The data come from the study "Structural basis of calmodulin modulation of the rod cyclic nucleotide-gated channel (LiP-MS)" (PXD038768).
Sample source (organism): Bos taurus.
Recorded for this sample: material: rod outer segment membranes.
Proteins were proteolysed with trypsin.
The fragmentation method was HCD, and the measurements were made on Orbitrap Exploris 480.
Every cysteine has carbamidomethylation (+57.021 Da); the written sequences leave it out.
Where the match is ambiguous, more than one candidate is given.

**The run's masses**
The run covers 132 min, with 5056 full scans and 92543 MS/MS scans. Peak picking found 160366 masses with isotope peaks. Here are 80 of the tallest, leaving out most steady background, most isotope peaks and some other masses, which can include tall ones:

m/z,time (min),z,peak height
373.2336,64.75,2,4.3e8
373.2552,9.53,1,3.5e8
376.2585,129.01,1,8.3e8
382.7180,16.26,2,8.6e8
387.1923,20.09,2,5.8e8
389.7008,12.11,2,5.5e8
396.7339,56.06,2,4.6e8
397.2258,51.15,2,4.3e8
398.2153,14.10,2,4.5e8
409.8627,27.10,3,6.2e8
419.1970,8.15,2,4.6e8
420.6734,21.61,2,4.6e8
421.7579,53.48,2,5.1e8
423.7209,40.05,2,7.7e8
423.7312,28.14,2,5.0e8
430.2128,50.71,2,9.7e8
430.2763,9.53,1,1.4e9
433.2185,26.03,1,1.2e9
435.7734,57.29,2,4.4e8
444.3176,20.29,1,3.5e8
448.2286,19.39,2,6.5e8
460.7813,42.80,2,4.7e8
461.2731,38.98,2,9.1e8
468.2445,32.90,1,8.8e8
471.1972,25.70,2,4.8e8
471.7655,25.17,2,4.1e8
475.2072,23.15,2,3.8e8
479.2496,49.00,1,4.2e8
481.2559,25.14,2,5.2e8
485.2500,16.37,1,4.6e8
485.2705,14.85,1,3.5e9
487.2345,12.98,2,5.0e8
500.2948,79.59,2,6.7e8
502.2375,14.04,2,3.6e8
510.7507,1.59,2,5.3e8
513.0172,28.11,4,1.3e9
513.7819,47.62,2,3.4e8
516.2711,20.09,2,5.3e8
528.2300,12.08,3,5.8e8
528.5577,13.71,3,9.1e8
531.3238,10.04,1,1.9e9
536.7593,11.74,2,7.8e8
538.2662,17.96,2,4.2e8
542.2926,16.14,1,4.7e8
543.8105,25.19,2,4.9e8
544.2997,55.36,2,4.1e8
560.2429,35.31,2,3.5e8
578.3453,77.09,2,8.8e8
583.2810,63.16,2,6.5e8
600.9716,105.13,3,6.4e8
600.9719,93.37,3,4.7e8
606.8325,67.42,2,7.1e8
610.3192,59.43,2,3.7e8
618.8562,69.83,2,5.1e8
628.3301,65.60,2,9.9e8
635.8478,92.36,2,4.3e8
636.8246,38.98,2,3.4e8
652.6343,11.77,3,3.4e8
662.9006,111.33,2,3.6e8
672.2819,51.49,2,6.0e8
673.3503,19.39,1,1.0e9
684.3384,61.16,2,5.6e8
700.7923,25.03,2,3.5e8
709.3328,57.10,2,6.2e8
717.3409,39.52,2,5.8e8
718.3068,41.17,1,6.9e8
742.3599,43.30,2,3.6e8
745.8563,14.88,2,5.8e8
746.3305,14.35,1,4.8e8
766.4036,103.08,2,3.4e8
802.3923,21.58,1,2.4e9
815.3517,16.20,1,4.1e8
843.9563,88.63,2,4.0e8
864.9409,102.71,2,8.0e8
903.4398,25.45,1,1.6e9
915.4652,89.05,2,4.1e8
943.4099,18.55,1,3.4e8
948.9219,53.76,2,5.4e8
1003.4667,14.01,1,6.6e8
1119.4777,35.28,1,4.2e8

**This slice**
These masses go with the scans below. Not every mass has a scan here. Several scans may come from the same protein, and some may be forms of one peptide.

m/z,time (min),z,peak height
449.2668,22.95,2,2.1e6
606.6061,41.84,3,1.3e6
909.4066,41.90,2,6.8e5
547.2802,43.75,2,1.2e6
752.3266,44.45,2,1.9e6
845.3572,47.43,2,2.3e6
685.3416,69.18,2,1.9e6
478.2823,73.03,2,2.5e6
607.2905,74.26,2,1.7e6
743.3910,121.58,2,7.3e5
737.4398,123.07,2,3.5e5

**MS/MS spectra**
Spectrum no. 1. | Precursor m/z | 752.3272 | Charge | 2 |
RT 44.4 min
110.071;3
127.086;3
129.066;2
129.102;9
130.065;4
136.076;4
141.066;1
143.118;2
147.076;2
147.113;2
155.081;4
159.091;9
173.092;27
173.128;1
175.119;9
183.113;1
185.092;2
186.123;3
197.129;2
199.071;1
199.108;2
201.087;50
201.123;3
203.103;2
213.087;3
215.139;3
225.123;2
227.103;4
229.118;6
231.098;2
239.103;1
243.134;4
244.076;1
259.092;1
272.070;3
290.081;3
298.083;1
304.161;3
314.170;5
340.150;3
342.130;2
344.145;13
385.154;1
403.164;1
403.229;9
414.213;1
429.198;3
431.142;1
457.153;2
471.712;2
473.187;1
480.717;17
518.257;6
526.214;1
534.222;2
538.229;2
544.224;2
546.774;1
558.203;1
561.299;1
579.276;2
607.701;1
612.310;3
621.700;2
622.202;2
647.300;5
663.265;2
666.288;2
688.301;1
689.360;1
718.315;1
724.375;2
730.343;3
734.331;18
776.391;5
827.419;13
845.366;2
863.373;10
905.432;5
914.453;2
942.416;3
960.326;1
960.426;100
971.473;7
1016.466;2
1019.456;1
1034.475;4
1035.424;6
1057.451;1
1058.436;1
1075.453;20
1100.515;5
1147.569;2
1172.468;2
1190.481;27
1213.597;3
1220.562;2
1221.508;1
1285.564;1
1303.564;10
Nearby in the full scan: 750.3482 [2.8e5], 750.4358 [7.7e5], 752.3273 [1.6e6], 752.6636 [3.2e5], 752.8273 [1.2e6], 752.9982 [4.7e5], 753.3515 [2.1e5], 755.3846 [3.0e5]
Match: AELDDPESEDVER (confidence 99%)
Marked peaks:
173.09 a_2
175.12 y_1
185.09 internal-DP-CO
199.11 internal-PE-CO
201.09 b_2
201.12 internal-LD-CO
213.09 internal-DP
215.14 internal-EL-CO
225.12 internal-EL-H2O
227.10 internal-PE
229.12 internal-LD
243.13 internal-EL
304.16 y_2
314.17 b_3
342.13 internal-DPE
344.15 internal-LDD
403.23 y_3
429.20 b_4
457.15 internal-DDPE
471.71 y_8-H2O²⁺
473.19 internal-ELDD
480.72 y_8²⁺
518.26 y_4
526.21 b_5-H2O
538.23 y_9²⁺
544.22 b_5
558.20 internal-PESED
647.30 y_5
734.33 y_6
845.37 y_7-H2O
863.37 y_7
942.42 y_8-H2O
960.43 y_8
1057.45 y_9-H2O
1058.44 y_9-NH3
1075.45 y_9
1172.47 y_10-H2O
1190.48 y_10
1285.56 y_11-H2O
1303.56 y_11

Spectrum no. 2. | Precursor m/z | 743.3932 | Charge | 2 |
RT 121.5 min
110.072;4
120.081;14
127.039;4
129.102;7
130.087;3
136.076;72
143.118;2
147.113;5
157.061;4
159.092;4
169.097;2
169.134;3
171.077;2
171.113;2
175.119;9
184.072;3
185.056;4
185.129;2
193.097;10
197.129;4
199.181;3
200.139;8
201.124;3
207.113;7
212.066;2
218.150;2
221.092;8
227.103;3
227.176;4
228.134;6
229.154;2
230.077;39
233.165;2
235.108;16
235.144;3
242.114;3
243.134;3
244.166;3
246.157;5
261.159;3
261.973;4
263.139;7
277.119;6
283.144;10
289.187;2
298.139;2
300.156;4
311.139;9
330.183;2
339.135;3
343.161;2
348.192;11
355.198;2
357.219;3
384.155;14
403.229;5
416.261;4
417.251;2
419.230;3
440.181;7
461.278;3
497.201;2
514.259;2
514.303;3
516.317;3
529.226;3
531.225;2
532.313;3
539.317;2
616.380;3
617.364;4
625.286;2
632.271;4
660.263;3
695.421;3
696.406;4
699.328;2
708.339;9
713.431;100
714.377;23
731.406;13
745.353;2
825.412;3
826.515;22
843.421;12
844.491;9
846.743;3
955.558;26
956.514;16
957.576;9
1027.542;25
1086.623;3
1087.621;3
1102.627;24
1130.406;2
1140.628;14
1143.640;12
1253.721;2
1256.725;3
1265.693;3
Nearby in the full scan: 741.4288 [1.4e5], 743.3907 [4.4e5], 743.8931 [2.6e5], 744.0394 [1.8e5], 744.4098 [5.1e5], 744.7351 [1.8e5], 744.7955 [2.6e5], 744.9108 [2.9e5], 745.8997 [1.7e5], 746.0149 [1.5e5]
Match: GYYFEIPSIGAIR (confidence 98%)
Marked peaks:
120.08 imm(F)
136.08 imm(Y)
143.12 internal-IG-CO
171.11 internal-IG
175.12 y_1
185.13 internal-AI
193.10 a_2
201.12 internal-SI
221.09 b_2
243.13 internal-EI
277.12 internal-FE
283.14 internal-YF-CO
311.14 internal-YF
355.20 internal-PSIG
357.22 y_7²⁺
384.16 b_3
416.26 y_4
440.18 internal-YFE
531.23 b_4
539.32 internal-PSIGAI
616.38 y_6
632.27 a_5
660.26 b_5
695.42 y_7-H2O
696.41 y_7-NH3
713.43 y_7
826.52 y_8
955.56 y_9
1102.63 y_10
1265.69 y_11

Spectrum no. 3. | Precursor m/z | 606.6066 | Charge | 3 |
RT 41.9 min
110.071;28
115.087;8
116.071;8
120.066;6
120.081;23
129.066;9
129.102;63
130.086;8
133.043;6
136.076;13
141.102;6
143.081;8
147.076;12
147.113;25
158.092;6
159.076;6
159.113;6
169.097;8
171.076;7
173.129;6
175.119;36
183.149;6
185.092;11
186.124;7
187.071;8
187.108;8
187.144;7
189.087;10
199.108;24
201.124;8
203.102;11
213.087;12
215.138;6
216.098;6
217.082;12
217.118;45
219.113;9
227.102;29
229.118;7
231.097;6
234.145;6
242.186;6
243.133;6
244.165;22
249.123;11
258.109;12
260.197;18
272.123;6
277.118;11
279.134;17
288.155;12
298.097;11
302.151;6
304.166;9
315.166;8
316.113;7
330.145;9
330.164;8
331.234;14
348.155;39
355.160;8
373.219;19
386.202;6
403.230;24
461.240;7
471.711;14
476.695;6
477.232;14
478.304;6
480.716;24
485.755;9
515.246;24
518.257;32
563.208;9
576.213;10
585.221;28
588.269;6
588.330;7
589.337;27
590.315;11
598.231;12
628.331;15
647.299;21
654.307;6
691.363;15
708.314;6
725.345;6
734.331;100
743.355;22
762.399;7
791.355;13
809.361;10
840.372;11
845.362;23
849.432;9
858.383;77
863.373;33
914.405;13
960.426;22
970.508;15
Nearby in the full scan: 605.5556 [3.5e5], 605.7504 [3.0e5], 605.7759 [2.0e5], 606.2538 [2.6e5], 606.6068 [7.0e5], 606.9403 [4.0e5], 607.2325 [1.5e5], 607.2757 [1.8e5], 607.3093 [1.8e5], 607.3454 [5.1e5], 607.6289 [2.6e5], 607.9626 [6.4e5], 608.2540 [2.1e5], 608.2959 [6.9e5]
Against scan 1, this peptide measures about 314.16 Da heavier. Recurring here: that scan's y_1, y_3, y_4, y_5, y_6, y_7, y_8 and y_8²⁺. Shifted by that mass: that scan's b_2 to 515.25 (b_5 here), b_3 to 628.33 (b_6 here), b_4 to 743.36 (b_7 here), b_5 to 858.38 (b_8 here).
Match: KADAELDDPESEDVER (confidence 99%)
Marked peaks:
158.09 y_1-NH3
175.12 y_1
185.09 b_4-NH3²⁺
249.12 b_5-H2O²⁺
258.11 internal-ADA
315.17 b_3
316.11 internal-DAE
386.20 b_4
403.23 y_3
471.71 y_8-H2O²⁺
480.72 y_8²⁺
515.25 b_5
518.26 y_4
628.33 b_6
647.30 y_5
725.35 b_7-H2O
734.33 y_6
743.36 b_7
840.37 b_8-H2O
845.36 y_15²⁺
858.38 b_8
863.37 y_7
960.43 y_8

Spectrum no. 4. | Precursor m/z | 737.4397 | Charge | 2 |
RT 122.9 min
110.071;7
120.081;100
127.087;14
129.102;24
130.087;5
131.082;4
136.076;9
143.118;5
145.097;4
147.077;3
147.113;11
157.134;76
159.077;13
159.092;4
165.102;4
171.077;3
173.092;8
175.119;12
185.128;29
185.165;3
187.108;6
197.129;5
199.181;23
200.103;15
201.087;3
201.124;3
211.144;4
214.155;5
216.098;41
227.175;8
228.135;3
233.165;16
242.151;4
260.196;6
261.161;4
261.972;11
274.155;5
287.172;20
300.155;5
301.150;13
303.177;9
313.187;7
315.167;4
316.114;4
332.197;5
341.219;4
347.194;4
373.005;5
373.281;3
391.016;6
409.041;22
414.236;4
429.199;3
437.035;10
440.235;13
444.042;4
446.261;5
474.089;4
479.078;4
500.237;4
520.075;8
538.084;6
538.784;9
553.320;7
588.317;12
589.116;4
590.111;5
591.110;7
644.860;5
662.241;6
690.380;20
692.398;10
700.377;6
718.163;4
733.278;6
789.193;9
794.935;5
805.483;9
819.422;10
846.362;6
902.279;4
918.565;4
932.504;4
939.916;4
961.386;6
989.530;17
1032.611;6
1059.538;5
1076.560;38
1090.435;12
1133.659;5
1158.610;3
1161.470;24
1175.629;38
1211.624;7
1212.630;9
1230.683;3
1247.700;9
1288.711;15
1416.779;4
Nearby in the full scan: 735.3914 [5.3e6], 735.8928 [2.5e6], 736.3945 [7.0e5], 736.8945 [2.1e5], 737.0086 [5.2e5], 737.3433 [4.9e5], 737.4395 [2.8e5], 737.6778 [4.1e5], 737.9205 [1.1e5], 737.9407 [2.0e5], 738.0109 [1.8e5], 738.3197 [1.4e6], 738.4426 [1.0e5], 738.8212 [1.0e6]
Match: LINTNLLFVVAEK (confidence 95%)
Marked peaks:
120.08 imm(F)
129.10 y_1-H2O
130.09 y_1-NH3
147.11 y_1
199.18 a_2
227.18 b_2
300.16 internal-VAE
341.22 b_3
347.19 y_3
446.26 y_4
692.40 y_6
805.48 y_7
918.57 y_8
1032.61 y_9
1133.66 y_10
1230.68 y_11-NH3
1247.70 y_11

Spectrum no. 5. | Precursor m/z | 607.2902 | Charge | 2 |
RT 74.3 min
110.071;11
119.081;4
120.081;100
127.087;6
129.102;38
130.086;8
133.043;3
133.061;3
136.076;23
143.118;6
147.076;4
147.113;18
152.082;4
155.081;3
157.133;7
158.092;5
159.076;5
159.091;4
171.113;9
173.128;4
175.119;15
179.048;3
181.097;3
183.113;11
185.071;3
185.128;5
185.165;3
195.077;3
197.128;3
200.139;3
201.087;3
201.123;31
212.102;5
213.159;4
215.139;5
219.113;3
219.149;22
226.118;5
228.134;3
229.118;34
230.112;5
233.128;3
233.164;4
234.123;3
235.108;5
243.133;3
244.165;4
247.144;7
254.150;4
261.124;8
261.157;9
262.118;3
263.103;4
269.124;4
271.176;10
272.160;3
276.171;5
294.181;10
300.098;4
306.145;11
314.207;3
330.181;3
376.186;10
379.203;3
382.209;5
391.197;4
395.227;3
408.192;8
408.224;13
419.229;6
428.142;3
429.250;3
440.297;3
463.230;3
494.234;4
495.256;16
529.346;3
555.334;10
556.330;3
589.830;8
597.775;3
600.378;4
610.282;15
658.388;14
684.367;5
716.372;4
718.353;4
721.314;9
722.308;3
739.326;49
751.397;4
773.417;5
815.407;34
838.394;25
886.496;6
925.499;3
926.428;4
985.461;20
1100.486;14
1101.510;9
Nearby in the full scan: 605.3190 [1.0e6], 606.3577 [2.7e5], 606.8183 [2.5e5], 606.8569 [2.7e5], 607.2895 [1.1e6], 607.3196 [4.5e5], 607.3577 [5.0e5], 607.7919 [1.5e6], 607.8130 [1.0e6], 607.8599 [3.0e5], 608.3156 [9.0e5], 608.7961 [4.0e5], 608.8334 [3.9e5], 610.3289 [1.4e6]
Match: LDFVEDSNFK (confidence 99%)
Marked peaks:
120.08 imm(F)
129.10 y_1-H2O
130.09 y_1-NH3
147.11 y_1
201.12 a_2
219.15 internal-FV-CO
229.12 b_2
234.12 internal-NF-CO
235.11 internal-DF-CO
247.14 internal-FV
262.12 internal-NF
263.10 internal-DF
276.17 y_2-H2O
294.18 y_2
376.19 b_3
391.20 y_3-NH3
408.22 y_3
495.26 y_4
610.28 y_5
721.31 y_6-H2O
739.33 y_6
838.39 y_7
985.46 y_8
1100.49 y_9

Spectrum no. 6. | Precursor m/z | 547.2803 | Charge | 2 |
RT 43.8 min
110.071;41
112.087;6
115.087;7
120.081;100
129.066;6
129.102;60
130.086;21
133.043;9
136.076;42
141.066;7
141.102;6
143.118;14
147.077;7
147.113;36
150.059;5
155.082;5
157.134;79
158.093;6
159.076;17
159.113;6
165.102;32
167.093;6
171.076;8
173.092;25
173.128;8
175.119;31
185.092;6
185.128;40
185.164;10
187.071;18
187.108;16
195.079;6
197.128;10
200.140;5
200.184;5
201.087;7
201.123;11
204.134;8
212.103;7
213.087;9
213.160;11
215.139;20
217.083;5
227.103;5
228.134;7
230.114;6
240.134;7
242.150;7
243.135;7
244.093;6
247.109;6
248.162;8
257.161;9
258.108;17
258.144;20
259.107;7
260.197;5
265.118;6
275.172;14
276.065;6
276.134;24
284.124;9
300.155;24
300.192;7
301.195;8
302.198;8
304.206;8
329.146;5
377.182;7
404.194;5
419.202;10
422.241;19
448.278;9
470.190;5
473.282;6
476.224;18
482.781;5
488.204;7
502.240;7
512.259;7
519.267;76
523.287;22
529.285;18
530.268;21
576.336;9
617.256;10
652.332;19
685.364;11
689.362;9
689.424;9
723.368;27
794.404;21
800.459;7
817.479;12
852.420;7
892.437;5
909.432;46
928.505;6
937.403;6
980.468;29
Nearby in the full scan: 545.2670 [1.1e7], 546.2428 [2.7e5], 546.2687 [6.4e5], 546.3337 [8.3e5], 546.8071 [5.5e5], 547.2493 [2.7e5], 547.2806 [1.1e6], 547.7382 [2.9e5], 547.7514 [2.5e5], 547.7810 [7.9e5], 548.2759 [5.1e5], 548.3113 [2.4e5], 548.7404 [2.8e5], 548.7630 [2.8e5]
Match: LADAAETFQK (confidence 99%)
Marked peaks:
120.08 imm(F)
129.10 y_1-H2O
130.09 y_1-NH3
147.11 y_1
157.13 a_2
185.13 b_2
257.16 y_2-H2O
258.11 internal-ADA
258.14 y_2-NH3
275.17 y_2
300.16 b_3
329.15 internal-ADAA
377.18 internal-TFQ
422.24 y_3
523.29 y_4
652.33 y_5
723.37 y_6
794.40 y_7
909.43 y_8
980.47 y_9

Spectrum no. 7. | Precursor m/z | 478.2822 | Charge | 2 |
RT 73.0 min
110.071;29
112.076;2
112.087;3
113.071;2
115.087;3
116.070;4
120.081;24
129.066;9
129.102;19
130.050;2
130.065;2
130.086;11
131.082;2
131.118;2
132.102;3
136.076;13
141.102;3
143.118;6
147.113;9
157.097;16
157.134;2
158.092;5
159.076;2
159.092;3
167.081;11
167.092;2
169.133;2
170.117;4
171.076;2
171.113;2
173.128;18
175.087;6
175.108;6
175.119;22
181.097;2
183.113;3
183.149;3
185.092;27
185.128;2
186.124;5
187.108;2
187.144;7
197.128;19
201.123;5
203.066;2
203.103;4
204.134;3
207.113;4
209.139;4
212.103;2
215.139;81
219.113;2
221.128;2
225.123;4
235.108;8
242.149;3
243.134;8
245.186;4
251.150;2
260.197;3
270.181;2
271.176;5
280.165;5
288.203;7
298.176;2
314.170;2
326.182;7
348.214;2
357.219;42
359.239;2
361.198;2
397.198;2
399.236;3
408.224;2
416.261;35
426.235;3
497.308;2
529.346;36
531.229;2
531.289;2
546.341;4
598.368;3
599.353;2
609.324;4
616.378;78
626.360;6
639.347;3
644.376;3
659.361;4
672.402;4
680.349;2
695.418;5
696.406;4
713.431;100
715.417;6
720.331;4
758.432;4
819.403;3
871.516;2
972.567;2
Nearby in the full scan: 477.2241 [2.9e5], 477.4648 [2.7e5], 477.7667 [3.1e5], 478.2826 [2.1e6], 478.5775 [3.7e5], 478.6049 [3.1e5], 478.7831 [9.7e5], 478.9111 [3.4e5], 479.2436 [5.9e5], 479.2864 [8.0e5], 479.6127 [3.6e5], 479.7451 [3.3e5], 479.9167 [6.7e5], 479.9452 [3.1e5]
Relative to scan 2, this peptide measures about 530.22 Da lighter. The peaks in common include that scan's y_1, y_4, y_6, y_7 and y_7²⁺.
Match: EIPSIGAIR (confidence 99%)
Marked peaks:
112.09 imm(R-NH3)
129.07 internal-GA
143.12 internal-IG-CO
157.10 internal-PS-CO
157.13 internal-AI-CO
158.09 y_1-NH3
167.08 internal-PS-H2O
171.11 internal-IG
173.13 internal-SI-CO
175.12 y_1
183.11 internal-SI-H2O
185.09 internal-PS
185.13 internal-AI
201.12 internal-SI
215.14 a_2
225.12 b_2-H2O
242.15 internal-IGA
243.13 b_2
271.18 y_2-NH3
280.17 internal-IPS-H2O
288.20 y_2
298.18 internal-IPS
348.21 y_7-H2O²⁺
357.22 y_7²⁺
359.24 y_3
399.24 y_4-NH3
416.26 y_4
426.24 internal-PSIGA
529.35 y_5
598.37 y_6-H2O
599.35 y_6-NH3
616.38 y_6
695.42 y_7-H2O
696.41 y_7-NH3
713.43 y_7

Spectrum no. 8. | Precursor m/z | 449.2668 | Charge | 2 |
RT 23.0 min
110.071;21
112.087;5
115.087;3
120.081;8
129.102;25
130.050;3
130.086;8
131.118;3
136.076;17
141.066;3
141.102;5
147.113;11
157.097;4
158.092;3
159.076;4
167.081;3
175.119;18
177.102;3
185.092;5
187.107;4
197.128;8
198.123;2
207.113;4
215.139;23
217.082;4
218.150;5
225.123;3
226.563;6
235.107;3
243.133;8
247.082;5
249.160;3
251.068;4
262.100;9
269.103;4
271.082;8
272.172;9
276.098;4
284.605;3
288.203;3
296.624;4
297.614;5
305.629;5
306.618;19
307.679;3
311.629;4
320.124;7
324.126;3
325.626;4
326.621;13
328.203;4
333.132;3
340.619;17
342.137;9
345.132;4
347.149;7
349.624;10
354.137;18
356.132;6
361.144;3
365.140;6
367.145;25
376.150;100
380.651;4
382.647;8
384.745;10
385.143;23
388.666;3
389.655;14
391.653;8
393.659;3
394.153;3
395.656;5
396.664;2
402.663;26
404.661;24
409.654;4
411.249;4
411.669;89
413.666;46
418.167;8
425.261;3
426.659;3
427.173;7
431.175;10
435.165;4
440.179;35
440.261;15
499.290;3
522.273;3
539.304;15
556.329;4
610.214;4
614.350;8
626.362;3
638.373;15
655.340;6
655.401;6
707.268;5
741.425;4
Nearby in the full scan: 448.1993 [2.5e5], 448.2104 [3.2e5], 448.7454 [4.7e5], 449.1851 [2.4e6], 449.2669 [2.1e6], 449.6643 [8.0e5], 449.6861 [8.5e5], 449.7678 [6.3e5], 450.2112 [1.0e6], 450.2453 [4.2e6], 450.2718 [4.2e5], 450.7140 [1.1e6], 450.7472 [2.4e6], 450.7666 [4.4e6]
Match: ELVQRPR (confidence 60%)
Marked peaks:
112.09 imm(R-NH3)
158.09 y_1-NH3
175.12 y_1
215.14 a_2
225.12 b_2-H2O
243.13 b_2
272.17 y_2
328.20 y_5²⁺
384.75 y_6²⁺
411.25 y_3-NH3
440.26 prec-H2O²⁺
539.30 y_4-NH3
556.33 y_4
626.36 b_5
638.37 y_5-NH3
655.40 y_5

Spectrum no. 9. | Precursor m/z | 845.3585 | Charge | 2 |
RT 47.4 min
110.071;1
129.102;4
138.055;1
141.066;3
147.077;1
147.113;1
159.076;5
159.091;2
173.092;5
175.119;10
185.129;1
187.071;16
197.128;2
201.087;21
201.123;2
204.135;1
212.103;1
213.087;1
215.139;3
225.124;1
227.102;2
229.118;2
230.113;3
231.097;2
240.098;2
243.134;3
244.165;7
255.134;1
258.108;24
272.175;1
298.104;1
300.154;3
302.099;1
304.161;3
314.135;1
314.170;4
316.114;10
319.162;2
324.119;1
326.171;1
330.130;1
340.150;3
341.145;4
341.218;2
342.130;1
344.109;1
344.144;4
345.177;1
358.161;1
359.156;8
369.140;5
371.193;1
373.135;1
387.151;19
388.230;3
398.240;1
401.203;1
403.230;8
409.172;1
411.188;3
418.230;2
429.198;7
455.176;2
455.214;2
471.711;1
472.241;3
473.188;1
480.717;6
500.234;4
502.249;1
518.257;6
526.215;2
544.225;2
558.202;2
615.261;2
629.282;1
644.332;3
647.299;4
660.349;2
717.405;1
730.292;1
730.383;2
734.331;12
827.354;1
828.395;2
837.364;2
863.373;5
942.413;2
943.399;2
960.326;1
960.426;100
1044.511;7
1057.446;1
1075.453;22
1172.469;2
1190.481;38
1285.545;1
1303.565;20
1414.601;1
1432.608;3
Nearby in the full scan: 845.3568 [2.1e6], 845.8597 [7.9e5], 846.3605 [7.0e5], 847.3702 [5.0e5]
Compared with scan 3, this peptide measures about 128.10 Da lighter. The peaks in common include that scan's y_1, y_3, y_4, y_5, y_6, y_7, y_8 and y_8²⁺. Shifted by that mass: scan 3's b_3 to 187.07 (b_2 here), b_4 to 258.11 (b_3 here), b_5 to 387.15 (b_4 here), b_6 to 500.23 (b_5 here), b_7 to 615.26 (b_6 here).
Match: ADAELDDPESEDVER (confidence 99%)
Marked peaks:
159.08 a_2
173.09 internal-AE-CO
175.12 y_1
187.07 b_2
201.09 internal-AE
201.12 internal-LD-CO
213.09 internal-DP
215.14 internal-EL-CO
225.12 internal-EL-H2O
227.10 internal-PE
229.12 internal-LD
230.11 a_3
240.10 b_3-H2O
243.13 internal-EL
258.11 b_3
298.10 internal-DAE-H2O
304.16 y_2
314.14 internal-PES
314.17 internal-AEL
316.11 internal-DAE
324.12 internal-DPE-H2O
340.15 internal-ELD-H2O
342.13 internal-DPE
344.14 internal-LDD
358.16 internal-ELD
359.16 a_4
369.14 b_4-H2O
387.15 b_4
403.23 y_3
429.20 internal-DAEL
471.71 y_8-H2O²⁺
472.24 a_5
473.19 internal-ELDD
480.72 y_8²⁺
500.23 b_5
518.26 y_4
558.20 internal-PESED
615.26 b_6
629.28 y_5-H2O
647.30 y_5
730.29 b_7
734.33 y_6
863.37 y_7
942.41 y_8-H2O
943.40 y_8-NH3
960.43 y_8
1057.45 y_9-H2O
1075.45 y_9
1172.47 b_11
1190.48 y_10
1285.55 y_11-H2O
1303.57 y_11
1414.60 y_12-H2O
1432.61 y_12

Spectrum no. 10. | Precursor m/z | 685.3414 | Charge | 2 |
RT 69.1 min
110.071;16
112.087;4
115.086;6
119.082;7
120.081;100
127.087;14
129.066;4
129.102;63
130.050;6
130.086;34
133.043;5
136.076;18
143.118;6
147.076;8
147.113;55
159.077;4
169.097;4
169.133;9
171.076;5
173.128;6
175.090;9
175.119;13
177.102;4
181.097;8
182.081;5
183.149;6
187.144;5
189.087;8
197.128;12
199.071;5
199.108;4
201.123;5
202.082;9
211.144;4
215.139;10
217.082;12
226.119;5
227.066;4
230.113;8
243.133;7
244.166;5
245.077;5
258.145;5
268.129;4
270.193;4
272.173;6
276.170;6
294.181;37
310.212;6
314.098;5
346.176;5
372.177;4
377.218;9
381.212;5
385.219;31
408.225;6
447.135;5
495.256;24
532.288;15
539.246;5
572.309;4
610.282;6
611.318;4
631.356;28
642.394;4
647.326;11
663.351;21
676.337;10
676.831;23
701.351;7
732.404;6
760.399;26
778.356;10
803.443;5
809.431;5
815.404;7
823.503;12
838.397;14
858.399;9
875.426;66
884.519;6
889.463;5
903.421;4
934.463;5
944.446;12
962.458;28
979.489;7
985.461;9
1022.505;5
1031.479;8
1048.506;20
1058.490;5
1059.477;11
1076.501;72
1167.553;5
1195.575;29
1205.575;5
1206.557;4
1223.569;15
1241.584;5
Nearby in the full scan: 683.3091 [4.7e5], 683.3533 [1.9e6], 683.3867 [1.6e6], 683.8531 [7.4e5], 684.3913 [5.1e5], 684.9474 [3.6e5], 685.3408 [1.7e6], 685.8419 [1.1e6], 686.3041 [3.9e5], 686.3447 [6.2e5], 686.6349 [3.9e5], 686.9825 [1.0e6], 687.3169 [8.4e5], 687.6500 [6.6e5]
Relative to scan 5, the neutral mass is about 156.10 Da heavier. The peaks in common include scan 5's y_1, y_2, y_3, y_4, y_5, y_7 and y_8. Moved by the same mass: that scan's b_2 to 385.22 (b_3 here), b_3 to 532.29 (b_4 here).
Match: RLDFVEDSNFK (confidence 99%)
Marked peaks:
112.09 imm(R-NH3)
120.08 imm(F)
129.10 y_1-H2O
130.09 y_1-NH3
147.11 y_1
202.08 internal-SN
217.08 internal-ED-CO
227.07 internal-ED-H2O
245.08 internal-ED
270.19 b_2
276.17 y_2-H2O
294.18 y_2
385.22 b_3
408.23 y_3
495.26 y_4
532.29 b_4
610.28 y_5
631.36 b_5
676.34 prec-H2O²⁺
676.83 prec-NH3²⁺
732.40 a_6
760.40 b_6
838.40 y_7
858.40 b_7-NH3
875.43 b_7
934.46 a_8
944.45 b_8-H2O
962.46 b_8
985.46 y_8
1048.51 a_9
1058.49 b_9-H2O
1059.48 b_9-NH3
1076.50 b_9
1195.58 a_10
1223.57 b_10

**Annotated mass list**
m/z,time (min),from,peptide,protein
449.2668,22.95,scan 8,ELVQRPR (uncertain),"CACNA2D2, if the peptide is right"
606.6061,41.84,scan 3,KADAELDDPESEDVER,CACNA2D2
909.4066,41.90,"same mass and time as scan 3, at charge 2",KADAELDDPESEDVER,CACNA2D2
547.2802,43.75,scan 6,LADAAETFQK,CACNA2D2
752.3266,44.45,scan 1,AELDDPESEDVER,CACNA2D2
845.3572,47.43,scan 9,ADAELDDPESEDVER,CACNA2D2
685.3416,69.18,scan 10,RLDFVEDSNFK,CACNA2D2
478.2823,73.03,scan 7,EIPSIGAIR,CACNA2D2
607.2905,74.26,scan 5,LDFVEDSNFK,CACNA2D2
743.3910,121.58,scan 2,GYYFEIPSIGAIR,CACNA2D2
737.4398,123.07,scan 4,LINTNLLFVVAEK,CACNA2D2

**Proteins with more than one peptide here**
- Scans 1, 2, 3, 4, 5, 6, 7, 9 and 10: 9 peptides of Calcium voltage-gated channel auxiliary subunit alpha2delta 2 (CACNA2D2, F1MX37). These scans cover residues 140-149, 168-183, 191-201, 450-462 and 1051-1063 of its 1156 residues. Scan 8 may belong here too.